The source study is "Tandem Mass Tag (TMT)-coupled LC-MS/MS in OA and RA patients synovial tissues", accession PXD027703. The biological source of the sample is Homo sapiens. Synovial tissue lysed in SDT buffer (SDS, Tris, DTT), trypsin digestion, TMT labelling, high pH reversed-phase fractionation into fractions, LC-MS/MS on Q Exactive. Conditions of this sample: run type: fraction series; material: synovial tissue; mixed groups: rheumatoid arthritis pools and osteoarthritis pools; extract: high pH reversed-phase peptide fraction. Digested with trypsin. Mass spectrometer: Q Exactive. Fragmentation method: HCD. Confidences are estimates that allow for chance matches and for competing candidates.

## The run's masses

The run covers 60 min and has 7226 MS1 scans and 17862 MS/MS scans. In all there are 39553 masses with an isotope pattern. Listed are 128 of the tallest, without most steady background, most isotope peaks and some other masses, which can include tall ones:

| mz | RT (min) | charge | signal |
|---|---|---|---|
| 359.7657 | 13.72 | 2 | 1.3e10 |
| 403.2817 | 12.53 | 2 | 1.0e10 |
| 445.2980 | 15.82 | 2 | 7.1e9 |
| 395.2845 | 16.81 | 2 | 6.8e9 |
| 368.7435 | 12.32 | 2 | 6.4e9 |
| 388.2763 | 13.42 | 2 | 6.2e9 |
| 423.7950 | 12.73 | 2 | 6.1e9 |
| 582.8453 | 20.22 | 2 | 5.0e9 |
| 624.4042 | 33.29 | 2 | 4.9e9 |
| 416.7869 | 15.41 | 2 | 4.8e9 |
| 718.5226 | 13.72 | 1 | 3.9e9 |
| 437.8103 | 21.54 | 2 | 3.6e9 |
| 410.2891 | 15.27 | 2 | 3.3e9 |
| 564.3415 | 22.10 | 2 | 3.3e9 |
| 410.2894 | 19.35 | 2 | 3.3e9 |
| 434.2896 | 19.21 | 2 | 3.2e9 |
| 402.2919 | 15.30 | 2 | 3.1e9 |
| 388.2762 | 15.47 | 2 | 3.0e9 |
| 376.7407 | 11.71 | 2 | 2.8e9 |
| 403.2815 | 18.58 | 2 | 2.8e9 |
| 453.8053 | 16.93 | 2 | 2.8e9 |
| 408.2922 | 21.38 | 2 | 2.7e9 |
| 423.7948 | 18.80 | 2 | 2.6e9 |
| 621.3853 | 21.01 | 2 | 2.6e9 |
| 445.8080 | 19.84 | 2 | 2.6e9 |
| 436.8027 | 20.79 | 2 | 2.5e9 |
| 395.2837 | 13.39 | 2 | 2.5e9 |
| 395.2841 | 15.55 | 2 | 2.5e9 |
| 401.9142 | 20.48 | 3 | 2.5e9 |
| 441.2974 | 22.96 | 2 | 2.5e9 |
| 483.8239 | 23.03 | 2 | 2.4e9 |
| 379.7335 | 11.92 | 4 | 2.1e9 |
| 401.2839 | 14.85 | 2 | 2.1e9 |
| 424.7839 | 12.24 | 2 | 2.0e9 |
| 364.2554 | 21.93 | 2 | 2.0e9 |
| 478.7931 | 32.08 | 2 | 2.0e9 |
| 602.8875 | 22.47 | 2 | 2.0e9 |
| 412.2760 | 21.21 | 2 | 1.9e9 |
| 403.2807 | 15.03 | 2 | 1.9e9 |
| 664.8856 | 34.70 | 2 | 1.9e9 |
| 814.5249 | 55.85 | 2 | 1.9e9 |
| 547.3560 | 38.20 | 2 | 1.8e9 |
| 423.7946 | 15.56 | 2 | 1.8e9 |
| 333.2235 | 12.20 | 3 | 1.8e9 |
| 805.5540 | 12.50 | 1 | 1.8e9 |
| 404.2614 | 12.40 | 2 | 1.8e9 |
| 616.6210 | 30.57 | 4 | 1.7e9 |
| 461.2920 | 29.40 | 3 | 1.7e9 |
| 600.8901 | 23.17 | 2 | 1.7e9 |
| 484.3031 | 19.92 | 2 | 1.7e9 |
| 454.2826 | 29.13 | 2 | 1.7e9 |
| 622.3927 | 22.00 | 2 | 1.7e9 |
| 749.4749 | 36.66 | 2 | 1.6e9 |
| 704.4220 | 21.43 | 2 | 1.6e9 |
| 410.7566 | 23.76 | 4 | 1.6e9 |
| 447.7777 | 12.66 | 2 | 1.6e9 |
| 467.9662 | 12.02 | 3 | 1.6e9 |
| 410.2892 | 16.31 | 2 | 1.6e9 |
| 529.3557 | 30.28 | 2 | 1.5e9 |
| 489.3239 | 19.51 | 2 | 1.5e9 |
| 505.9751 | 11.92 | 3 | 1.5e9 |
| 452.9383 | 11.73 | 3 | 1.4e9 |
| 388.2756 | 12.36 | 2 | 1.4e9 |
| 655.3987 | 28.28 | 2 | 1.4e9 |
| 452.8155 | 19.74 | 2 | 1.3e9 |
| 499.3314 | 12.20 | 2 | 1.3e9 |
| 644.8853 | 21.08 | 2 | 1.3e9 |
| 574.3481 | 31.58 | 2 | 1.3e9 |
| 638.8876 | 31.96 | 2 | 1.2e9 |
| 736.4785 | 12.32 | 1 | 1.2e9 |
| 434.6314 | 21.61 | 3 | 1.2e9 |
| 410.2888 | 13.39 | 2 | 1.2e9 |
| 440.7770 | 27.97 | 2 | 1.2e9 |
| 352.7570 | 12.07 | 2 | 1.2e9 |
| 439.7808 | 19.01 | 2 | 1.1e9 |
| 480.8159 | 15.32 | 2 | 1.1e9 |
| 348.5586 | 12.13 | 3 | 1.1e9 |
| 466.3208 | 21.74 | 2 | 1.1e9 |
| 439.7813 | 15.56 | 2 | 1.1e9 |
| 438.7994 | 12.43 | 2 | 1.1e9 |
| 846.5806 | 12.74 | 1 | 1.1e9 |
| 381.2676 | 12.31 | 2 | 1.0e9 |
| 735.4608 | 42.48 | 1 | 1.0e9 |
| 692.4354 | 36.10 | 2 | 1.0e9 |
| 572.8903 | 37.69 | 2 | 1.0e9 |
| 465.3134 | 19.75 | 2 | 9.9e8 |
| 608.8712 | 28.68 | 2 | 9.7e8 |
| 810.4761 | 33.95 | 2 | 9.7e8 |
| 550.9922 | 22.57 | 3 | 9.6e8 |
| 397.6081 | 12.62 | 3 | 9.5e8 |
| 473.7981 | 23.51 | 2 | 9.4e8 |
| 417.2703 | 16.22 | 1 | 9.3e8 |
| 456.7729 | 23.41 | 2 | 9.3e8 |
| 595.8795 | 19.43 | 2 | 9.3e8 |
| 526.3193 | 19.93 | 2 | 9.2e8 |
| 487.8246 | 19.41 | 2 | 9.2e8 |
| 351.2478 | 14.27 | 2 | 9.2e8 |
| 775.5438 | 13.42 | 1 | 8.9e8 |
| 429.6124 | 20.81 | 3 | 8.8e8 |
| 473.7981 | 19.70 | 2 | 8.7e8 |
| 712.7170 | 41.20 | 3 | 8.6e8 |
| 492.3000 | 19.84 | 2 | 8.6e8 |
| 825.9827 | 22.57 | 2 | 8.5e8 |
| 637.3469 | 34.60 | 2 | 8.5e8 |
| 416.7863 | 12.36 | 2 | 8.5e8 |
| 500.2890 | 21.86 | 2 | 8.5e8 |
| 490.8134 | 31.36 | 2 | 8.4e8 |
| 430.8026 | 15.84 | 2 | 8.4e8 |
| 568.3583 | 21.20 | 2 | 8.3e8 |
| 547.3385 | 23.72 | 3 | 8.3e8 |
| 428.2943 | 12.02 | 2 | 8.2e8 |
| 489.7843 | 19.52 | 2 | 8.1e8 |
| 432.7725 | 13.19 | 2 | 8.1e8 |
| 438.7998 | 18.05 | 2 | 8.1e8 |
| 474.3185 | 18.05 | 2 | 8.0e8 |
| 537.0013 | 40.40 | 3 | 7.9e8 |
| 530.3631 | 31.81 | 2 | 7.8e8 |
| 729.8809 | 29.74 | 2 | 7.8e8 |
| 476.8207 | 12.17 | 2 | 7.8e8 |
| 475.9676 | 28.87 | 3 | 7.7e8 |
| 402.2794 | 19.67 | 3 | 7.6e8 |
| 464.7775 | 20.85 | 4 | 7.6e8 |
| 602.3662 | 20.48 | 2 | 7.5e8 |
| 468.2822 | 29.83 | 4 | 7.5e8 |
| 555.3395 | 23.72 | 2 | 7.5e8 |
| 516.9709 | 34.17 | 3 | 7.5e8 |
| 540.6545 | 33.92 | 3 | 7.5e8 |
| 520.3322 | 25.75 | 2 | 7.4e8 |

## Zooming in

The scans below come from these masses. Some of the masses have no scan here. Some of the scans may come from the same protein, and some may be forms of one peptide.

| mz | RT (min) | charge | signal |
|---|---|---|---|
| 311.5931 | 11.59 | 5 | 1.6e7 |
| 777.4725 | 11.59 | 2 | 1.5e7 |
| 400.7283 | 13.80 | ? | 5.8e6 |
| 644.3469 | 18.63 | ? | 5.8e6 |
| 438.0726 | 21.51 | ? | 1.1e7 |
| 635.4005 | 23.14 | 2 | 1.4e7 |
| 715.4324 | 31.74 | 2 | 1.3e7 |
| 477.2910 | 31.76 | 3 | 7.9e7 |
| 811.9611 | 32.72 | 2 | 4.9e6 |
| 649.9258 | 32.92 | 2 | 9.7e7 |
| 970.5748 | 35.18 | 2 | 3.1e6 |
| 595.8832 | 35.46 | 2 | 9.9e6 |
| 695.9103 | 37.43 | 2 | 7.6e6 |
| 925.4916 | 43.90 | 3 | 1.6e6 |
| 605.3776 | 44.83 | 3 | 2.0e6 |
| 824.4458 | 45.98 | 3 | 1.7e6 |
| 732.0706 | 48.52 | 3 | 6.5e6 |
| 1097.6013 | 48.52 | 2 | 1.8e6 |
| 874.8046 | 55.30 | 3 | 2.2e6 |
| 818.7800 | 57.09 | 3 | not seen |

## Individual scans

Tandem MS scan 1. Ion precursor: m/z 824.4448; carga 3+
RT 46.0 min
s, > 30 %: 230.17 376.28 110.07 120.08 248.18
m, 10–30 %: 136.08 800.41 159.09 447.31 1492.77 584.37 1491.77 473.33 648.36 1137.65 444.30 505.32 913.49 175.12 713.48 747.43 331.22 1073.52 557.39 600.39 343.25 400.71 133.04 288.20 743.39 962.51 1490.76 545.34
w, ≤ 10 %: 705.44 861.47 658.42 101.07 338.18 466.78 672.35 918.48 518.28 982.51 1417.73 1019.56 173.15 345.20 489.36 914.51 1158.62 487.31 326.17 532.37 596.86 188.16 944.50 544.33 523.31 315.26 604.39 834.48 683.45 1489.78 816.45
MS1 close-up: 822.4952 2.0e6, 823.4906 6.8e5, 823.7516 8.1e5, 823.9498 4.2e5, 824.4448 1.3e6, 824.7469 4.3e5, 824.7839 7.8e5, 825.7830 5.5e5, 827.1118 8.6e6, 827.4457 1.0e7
Putative peptide: no confident match

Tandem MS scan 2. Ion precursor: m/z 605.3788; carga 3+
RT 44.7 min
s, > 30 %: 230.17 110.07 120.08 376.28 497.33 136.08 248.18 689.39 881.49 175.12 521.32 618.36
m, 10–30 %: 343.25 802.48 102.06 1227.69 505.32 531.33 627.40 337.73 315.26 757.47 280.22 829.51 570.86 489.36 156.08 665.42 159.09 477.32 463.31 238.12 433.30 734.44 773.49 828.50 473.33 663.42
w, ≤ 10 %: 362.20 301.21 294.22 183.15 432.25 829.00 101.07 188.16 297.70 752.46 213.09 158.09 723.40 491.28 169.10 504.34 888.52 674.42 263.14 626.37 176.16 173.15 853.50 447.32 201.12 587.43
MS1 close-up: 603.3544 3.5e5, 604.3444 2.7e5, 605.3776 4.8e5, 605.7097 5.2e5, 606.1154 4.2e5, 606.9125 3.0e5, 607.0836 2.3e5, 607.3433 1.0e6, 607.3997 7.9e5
Putative peptide: [TMT6plex]-K[TMT6plex]PIEDVLLSSVR
Match probability: 0.90
Ion assignments:
immonium E 102.06
y1-NH3+ 158.09
y1+ 175.12
whole tag 230.17
b1++ 294.22
b5++ 521.32
b6++ 570.86
b1+ 587.43
b7++ 627.40
y6+ 674.42
y7+ 773.49
y8+ 888.52
y11+ 1227.69

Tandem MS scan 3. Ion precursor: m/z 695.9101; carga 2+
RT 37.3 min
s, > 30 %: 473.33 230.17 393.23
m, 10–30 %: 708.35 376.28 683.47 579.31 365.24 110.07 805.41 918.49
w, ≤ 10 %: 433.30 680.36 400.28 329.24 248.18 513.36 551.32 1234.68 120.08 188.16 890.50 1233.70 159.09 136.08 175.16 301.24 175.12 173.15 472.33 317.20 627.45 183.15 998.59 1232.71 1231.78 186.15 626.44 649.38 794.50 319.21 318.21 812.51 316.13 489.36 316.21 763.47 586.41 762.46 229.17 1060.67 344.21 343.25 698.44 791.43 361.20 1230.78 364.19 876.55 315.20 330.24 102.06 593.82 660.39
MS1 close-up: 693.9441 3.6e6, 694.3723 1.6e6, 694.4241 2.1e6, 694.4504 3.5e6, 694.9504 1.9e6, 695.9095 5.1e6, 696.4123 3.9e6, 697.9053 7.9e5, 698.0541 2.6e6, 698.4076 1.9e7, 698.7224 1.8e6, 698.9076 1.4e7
Putative peptide: [TMT6plex]-YWEPIPK[TMT6plex]
Match probability: 0.99
Ion assignments:
immonium E 102.06
immonium Y 136.08
immonium W 159.09
whole tag 230.17
internal WE 316.13
a1+ 365.24
y1+ 376.28
b1+ 393.23
y2+ 473.33
a2+ 551.32
b2+ 579.31
y3+ 586.41
a3+ 680.36
y4+ 683.47
b3+ 708.35
y5-H2O+ 794.50
b4+ 805.41
y5+ 812.51
a5+ 890.50
b5+ 918.49
y6+ 998.59

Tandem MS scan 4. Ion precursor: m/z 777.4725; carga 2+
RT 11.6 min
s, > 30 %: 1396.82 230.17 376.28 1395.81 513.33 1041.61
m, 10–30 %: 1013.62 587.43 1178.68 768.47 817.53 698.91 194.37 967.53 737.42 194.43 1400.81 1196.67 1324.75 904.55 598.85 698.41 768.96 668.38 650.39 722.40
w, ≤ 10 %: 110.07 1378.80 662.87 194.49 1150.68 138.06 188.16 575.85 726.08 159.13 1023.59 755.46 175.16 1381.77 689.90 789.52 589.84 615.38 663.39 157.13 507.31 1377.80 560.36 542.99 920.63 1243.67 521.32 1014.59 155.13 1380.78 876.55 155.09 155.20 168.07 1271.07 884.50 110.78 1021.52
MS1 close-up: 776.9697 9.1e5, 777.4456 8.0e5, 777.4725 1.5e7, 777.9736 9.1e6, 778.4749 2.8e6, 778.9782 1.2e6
Putative peptide: [TMT6plex]-K[TMT6plex]TESHHK[TMT6plex]
Match probability: 0.95
Ion assignments:
immonium H 110.07
whole tag 230.17
y1+ 376.28
y2+ 513.33
b5++ 521.32
b1+ 587.43
b6++ 589.84
y3+ 650.39
y4+ 737.42
precursor-H2O++ 768.47
precursor-NH3++ 768.96
a3+ 789.52
b3+ 817.53
a4+ 876.55
b4+ 904.55
y6+ 967.53
a5+ 1013.62
b5-H2O+ 1023.59
b5+ 1041.61
a6+ 1150.68
b6+ 1178.68

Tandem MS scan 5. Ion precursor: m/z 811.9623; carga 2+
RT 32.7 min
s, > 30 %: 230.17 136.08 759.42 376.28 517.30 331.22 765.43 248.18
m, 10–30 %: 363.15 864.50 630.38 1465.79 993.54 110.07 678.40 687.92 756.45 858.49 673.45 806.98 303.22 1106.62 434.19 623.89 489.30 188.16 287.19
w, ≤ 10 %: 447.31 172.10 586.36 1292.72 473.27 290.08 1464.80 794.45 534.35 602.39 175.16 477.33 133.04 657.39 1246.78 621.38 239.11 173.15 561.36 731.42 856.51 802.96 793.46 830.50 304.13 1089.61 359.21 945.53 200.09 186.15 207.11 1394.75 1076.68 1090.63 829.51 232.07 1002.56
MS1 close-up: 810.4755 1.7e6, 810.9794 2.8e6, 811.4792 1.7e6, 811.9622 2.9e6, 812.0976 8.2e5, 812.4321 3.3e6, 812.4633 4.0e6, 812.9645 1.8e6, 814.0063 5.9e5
Putative peptide: [TMT6plex]-TWIEVSGSSAK[TMT6plex]
Match probability: 0.99
Ion assignments:
whole tag 230.17
a1+ 303.22
b1+ 331.22
y1+ 376.28
y2+ 447.31
a2+ 489.30
b2+ 517.30
y3+ 534.35
a3+ 602.39
y4+ 621.38
b3+ 630.38
y5+ 678.40
b4+ 759.42
y6+ 765.43
precursor-H2O++ 802.96
a5+ 830.50
b5+ 858.49
y7+ 864.50
b6+ 945.53
y8+ 993.54
b7+ 1002.56
y9-NH3+ 1089.61
y9+ 1106.62
y10+ 1292.72

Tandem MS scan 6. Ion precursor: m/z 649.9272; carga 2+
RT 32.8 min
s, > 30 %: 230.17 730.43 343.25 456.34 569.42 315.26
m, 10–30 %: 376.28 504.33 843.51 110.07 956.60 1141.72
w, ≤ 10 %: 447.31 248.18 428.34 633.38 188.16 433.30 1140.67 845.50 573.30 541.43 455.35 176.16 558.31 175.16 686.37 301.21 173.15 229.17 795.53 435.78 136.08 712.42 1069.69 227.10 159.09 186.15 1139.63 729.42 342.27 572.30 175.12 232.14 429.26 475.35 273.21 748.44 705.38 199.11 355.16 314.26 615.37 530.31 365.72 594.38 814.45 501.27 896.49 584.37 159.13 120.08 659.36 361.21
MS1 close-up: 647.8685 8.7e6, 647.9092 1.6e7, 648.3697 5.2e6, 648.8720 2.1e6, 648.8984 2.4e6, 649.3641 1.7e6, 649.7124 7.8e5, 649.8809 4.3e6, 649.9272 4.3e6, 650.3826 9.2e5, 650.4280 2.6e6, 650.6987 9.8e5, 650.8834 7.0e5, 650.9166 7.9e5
Putative peptide: [TMT6plex]-IILPEGAK[TMT6plex]
Match probability: 0.99
Ion assignments:
internal PE-CO 199.11
internal PE 227.10
whole tag 230.17
a1+ 315.26
b1+ 343.25
internal PEGA 355.16
y5++ 365.72
y1+ 376.28
a2+ 428.34
y2+ 447.31
b2+ 456.34
y3+ 504.33
a3+ 541.43
b3+ 569.42
y4-H2O+ 615.37
y4+ 633.38
y5-H2O+ 712.42
y5+ 730.43
b5+ 795.53
y6+ 843.51
y7+ 956.60

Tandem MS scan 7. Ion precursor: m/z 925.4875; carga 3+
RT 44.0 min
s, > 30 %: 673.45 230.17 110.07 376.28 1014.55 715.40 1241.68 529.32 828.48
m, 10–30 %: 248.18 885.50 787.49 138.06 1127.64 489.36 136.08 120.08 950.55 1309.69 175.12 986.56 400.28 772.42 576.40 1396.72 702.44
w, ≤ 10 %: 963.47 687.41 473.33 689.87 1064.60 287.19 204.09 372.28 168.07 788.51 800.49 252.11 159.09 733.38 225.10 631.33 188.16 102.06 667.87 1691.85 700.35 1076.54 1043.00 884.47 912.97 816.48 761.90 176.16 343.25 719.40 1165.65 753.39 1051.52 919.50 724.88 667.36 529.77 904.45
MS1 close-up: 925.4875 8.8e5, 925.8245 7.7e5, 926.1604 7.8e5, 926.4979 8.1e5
Putative peptide: [TMT6plex]-GLEWIGEINHSGSTNYNPSLK[TMT6plex]
Match probability: 0.99
Ion assignments:
immonium E 102.06
immonium H 110.07
immonium Y 136.08
immonium W 159.09
internal HS 225.10
whole tag 230.17
internal NH 252.11
b1+ 287.19
a2+ 372.28
y1+ 376.28
b2+ 400.28
y2+ 489.36
b3+ 529.32
y3+ 576.40
y4+ 673.45
a4+ 687.41
b10++ 689.87
b4+ 715.40
b11-NH3++ 724.88
b11++ 733.38
b12-NH3++ 753.39
b12++ 761.90
y5+ 787.49
a5+ 800.49
b5+ 828.48
b6+ 885.50
b15-NH3++ 904.45
b15++ 912.97
y6+ 950.55
a7+ 986.56
b7+ 1014.55
b17-NH3++ 1043.00
b17++ 1051.52
y7+ 1064.60
b8+ 1127.64
y8+ 1165.65
b9+ 1241.68
y10+ 1309.69
y11+ 1396.72

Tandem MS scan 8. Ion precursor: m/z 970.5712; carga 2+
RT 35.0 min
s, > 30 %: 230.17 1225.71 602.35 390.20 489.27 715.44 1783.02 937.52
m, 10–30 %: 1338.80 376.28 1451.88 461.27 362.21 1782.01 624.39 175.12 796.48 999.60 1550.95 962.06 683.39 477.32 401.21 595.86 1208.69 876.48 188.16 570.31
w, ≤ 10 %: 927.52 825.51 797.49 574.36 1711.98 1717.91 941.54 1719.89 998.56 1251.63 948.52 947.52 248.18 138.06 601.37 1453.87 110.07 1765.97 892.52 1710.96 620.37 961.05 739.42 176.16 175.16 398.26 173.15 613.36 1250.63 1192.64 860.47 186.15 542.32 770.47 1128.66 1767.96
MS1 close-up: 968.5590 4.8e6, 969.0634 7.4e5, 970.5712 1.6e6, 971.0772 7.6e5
Putative peptide: [TMT6plex]-C[Carbamidomethyl]VILPEIQK[TMT6plex]PER
Match probability: 0.99
Ion assignments:
y1+ 175.12
whole tag 230.17
a1+ 362.21
b1+ 390.20
y3+ 401.21
a2+ 461.27
b2+ 489.27
a3+ 574.36
b3+ 602.35
y8++ 613.36
b4+ 715.44
b9++ 770.47
internal PEIQK[TMT6plex] 825.51
precursor-NH3++ 962.06
y7+ 1128.66
y8-NH3+ 1208.69
y8+ 1225.71
y9+ 1338.80
y10+ 1451.88
y11+ 1550.95

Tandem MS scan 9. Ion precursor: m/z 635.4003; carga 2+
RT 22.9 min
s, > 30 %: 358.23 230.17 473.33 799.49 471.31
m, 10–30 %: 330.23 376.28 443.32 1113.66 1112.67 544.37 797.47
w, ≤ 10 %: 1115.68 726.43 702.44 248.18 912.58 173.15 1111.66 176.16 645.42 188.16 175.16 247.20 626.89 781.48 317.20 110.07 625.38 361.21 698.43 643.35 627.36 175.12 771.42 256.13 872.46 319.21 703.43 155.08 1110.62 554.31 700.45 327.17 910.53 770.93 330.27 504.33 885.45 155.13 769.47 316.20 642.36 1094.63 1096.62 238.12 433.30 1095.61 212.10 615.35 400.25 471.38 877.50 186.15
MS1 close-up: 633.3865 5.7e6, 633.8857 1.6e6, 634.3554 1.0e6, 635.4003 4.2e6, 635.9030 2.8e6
Putative peptide: [TMT6plex]-QLPGTAPK[TMT6plex]
Match probability: 0.99
Ion assignments:
internal PG 155.08
whole tag 230.17
internal PGT-H2O 238.12
internal PGT 256.13
internal PGTA 327.17
a1+ 330.23
b1+ 358.23
y1+ 376.28
y6++ 400.25
a2+ 443.32
b2+ 471.31
y2+ 473.33
y3+ 544.37
b4+ 625.38
precursor-NH3++ 626.89
y4+ 645.42
y5+ 702.44
b5+ 726.43
a6+ 769.47
y6-H2O+ 781.48
b6+ 797.47
y6+ 799.49
b7-NH3+ 877.50
y7+ 912.58

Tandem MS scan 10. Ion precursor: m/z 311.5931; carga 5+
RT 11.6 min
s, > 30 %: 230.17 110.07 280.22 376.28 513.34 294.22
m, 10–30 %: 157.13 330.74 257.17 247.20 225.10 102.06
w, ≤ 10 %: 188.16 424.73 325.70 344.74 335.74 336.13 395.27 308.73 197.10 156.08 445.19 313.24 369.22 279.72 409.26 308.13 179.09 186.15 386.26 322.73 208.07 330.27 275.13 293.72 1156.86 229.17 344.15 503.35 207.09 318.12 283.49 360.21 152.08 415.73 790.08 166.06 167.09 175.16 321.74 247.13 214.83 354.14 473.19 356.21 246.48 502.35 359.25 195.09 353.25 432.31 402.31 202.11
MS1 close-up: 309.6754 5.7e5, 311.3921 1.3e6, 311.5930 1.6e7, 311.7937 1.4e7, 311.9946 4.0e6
Putative peptide: [TMT6plex]-K[TMT6plex]TESHHK[TMT6plex]
Match probability: 0.99
Ion assignments:
immonium E 102.06
immonium H 110.07
internal SH-CO 197.10
internal SH-H2O 207.09
internal SH 225.10
whole tag 230.17
y4+++ 246.48
internal HH-CO 247.13
y2++ 257.17
internal HH 275.13
b1++ 294.22
y3++ 325.70
b2-H2O++ 335.74
internal ESH-H2O 336.13
b2++ 344.74
internal ESH 354.14
y1-NH3+ 359.25
y4-H2O++ 360.21
y4++ 369.22
y1+ 376.28
b3++ 409.26
y5-H2O++ 424.73
y2+ 513.34

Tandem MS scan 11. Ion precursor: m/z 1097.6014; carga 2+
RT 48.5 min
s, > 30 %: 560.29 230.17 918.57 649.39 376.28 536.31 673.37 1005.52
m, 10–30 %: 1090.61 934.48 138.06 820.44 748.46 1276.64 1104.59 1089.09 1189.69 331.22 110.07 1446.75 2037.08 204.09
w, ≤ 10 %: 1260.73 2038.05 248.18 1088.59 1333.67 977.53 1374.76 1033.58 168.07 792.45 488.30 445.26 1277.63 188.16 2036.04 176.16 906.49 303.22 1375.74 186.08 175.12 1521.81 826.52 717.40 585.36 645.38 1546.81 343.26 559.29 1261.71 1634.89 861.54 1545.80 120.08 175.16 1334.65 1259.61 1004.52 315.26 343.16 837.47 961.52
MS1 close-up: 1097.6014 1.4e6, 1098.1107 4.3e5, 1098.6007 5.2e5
Putative peptide: [TMT6plex]-TNDLFNAVGDGIVLC[Carbamidomethyl]K[TMT6plex]
Match probability: 0.99
Ion assignments:
immonium F 120.08
whole tag 230.17
a1+ 303.22
b1+ 331.22
internal NDL 343.16
y1+ 376.28
b2+ 445.26
y2+ 536.31
b3+ 560.29
a4+ 645.38
y3+ 649.39
b4+ 673.37
y4+ 748.46
a5+ 792.45
b5+ 820.44
y5+ 861.54
a6+ 906.49
y6+ 918.57
b6+ 934.48
a7+ 977.53
b7+ 1005.52
y7+ 1033.58
precursor-H2O++ 1088.59
precursor-NH3++ 1089.09
y8+ 1090.61
b8+ 1104.59
y9+ 1189.69
b10-NH3+ 1259.61
b10+ 1276.64
y11+ 1374.76
b12+ 1446.75
b13+ 1545.80
b13+ isotope 1546.81

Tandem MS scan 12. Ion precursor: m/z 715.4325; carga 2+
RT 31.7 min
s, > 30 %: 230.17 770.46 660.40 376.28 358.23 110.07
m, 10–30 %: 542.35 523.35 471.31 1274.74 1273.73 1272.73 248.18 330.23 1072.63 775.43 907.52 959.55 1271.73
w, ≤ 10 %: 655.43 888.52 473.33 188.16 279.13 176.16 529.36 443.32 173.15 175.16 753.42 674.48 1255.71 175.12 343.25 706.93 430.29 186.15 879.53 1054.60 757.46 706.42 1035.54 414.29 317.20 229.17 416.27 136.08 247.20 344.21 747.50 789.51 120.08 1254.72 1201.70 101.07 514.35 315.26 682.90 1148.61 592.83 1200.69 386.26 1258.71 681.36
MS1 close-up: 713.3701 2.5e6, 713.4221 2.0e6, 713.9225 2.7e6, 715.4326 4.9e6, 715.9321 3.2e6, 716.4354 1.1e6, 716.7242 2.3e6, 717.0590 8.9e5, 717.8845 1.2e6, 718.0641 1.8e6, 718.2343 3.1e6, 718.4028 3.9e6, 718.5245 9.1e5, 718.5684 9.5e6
Putative peptide: [TMT6plex]-QLALDHFK[TMT6plex]
Match probability: 0.99
Ion assignments:
immonium Q 101.07
immonium H 110.07
immonium F 120.08
whole tag 230.17
a1+ 330.23
b1+ 358.23
y1+ 376.28
a2+ 443.32
b2+ 471.31
a3+ 514.35
y2+ 523.35
b3+ 542.35
b4+ 655.43
y3+ 660.40
precursor-H2O++ 706.42
precursor-H2O++ isotope 706.93
b5+ 770.46
y4+ 775.43
a6+ 879.53
y5+ 888.52
b6+ 907.52
y6+ 959.55
y7+ 1072.63

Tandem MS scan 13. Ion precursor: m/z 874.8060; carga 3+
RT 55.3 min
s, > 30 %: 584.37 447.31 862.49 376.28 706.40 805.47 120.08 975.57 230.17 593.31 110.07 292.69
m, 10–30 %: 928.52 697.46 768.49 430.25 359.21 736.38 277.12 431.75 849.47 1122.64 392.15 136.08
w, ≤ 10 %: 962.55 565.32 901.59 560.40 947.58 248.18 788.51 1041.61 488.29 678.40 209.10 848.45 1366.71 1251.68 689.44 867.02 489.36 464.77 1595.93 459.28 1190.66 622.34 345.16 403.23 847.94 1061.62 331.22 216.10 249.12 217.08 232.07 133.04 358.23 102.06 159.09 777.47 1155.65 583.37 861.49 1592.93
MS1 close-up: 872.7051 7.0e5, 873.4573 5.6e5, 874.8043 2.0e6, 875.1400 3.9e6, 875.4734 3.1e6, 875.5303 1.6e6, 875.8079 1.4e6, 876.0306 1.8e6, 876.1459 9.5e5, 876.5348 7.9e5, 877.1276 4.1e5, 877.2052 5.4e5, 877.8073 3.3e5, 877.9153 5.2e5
Putative peptide: [TMT6plex]-EAYLVGLFEDTNLC[Carbamidomethyl]AIHAK[TMT6plex]
Match probability: 0.99
Ion assignments:
immonium E 102.06
immonium H 110.07
immonium F 120.08
immonium C(cam) 133.04
immonium Y 136.08
internal HA 209.10
internal TN 216.10
internal DT 217.08
whole tag 230.17
internal C[Carbamidomethyl]A 232.07
internal FE-CO 249.12
internal FE 277.12
y3++ 292.69
a1+ 331.22
internal LC[Carbamidomethyl]A 345.16
b1+ 359.21
y1+ 376.28
internal FED 392.15
b2+ 430.25
y2+ 447.31
y6++ 464.77
a3+ 565.32
y3+ 584.37
b3+ 593.31
a4+ 678.40
y4+ 697.46
b4+ 706.40
y5+ 768.49
a5+ 777.47
b5+ 805.47
b6+ 862.49
y6+ 928.52
a7+ 947.58
b7+ 975.57
y7+ 1041.61
b8+ 1122.64
y8+ 1155.65
b9+ 1251.68
b10+ 1366.71

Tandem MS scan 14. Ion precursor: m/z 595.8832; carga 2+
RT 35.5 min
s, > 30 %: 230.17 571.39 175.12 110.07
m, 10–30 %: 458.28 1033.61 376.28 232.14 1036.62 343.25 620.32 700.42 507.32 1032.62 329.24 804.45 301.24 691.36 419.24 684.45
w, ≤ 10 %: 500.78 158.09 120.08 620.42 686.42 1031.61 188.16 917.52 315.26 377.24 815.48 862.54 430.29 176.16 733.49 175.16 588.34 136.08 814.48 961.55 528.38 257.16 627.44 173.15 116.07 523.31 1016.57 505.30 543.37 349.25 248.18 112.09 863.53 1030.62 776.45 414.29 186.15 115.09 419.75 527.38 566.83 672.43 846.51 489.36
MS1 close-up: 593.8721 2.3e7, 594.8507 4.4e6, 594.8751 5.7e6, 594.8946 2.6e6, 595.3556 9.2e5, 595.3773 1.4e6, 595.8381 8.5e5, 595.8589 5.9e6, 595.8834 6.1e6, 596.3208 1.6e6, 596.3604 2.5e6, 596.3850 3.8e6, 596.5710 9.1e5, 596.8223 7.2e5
Putative peptide: unassigned

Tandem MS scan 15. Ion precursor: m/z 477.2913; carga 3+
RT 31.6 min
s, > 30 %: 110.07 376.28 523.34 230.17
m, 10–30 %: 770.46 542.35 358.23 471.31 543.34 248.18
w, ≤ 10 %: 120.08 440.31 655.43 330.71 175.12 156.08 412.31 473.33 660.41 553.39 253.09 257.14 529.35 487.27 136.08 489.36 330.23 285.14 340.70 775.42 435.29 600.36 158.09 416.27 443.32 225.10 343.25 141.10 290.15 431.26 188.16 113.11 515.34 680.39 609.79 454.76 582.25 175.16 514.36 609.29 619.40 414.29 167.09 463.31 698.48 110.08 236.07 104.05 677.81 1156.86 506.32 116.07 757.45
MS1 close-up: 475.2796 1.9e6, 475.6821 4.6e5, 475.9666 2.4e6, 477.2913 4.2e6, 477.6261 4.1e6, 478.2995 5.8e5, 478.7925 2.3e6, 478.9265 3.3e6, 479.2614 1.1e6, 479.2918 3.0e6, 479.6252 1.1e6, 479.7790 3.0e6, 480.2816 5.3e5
Same neutral mass as scan 12, at another charge and at about the same time. Recurring here: scan 12's b1+, b2+, b3+, b4+, b5+, y1+, y2+ and y3+.
Putative peptide: [TMT6plex]-QLALDHFK[TMT6plex]
Match probability: 0.99
Ion assignments:
immonium H 110.07
immonium F 120.08
internal DH-CO 225.10
whole tag 230.17
internal DH 253.09
internal HF-CO 257.14
internal HF 285.14
a1+ 330.23
y3++ 330.71
b1+ 358.23
y1+ 376.28
a2+ 443.32
b2+ 471.31
y2-NH3+ 506.32
a3+ 514.36
y2+ 523.34
b3+ 542.35
b4+ 655.43
y3+ 660.41
b5+ 770.46

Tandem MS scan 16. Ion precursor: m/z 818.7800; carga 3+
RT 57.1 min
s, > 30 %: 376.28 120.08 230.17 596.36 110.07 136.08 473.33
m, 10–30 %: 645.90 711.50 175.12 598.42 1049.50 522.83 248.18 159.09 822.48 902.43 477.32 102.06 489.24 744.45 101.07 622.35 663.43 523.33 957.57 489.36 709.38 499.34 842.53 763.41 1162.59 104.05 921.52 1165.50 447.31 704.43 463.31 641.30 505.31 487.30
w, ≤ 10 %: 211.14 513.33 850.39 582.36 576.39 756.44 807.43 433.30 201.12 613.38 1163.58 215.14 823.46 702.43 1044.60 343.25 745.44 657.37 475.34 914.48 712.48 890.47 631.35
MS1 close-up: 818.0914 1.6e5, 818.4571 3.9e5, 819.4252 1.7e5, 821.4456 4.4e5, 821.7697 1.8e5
Putative peptide: [TMT6plex]-VAVVLMDTQGAFDSQSTVK[TMT6plex]
Match probability: 0.95
Ion assignments:
immonium Q 101.07
immonium M 104.05
immonium F 120.08
whole tag 230.17
y1+ 376.28
y2+ 475.34
b3+ 499.34
y3+ 576.39
b4+ 598.42
y4+ 663.43
b5+ 711.50
b6+ 842.53
b7+ 957.57

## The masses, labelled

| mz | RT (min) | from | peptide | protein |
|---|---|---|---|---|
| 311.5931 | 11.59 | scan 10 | [TMT6plex]-K[TMT6plex]TESHHK[TMT6plex] | H2AC6 (or a close relative) |
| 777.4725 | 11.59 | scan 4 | [TMT6plex]-K[TMT6plex]TESHHK[TMT6plex] | H2AC6 (or a close relative) |
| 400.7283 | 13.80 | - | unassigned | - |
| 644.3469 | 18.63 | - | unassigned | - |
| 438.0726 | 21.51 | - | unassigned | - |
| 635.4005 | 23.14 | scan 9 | [TMT6plex]-QLPGTAPK[TMT6plex] | IGLV1-47 (or a close relative) |
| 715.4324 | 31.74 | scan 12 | [TMT6plex]-QLALDHFK[TMT6plex] | ATL3 |
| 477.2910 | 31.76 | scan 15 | [TMT6plex]-QLALDHFK[TMT6plex] | ATL3 |
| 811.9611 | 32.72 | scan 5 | [TMT6plex]-TWIEVSGSSAK[TMT6plex] | SEC61A1 (or a close relative) |
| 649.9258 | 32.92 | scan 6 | [TMT6plex]-IILPEGAK[TMT6plex] | RPN1 |
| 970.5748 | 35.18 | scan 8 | [TMT6plex]-C[Carbamidomethyl]VILPEIQK[TMT6plex]PER | SEC61A1 |
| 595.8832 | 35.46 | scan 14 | unassigned | - |
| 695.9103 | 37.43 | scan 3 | [TMT6plex]-YWEPIPK[TMT6plex] | NRM |
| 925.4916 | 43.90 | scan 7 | [TMT6plex]-GLEWIGEINHSGSTNYNPSLK[TMT6plex] | IGHV4-34 |
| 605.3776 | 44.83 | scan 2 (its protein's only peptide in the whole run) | [TMT6plex]-K[TMT6plex]PIEDVLLSSVR | PDCL3 (rests on one peptide) |
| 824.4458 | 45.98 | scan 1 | unassigned | - |
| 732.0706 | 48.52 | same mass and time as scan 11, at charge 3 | [TMT6plex]-TNDLFNAVGDGIVLC[Carbamidomethyl]K[TMT6plex] | LCP1 |
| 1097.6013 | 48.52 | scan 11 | [TMT6plex]-TNDLFNAVGDGIVLC[Carbamidomethyl]K[TMT6plex] | LCP1 |
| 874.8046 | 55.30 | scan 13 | [TMT6plex]-EAYLVGLFEDTNLC[Carbamidomethyl]AIHAK[TMT6plex] | H3-3A (or a close relative) |
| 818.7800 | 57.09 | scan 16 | [TMT6plex]-VAVVLMDTQGAFDSQSTVK[TMT6plex] | ATL3 |

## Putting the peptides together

- Scans 5 and 8: 2 peptides of Protein transport protein Sec61 subunit alpha isoform 1 (SEC61A1, P61619). These scans cover residues 13-24 and 378-388 of its 476 residues. 1 of the peptides could also come from a close relative.
- Scans 12, 15 and 16: 2 peptides of Atlastin-3 (ATL3, Q6DD88). These scans cover residues 136-154 and 392-399 of its 541 residues.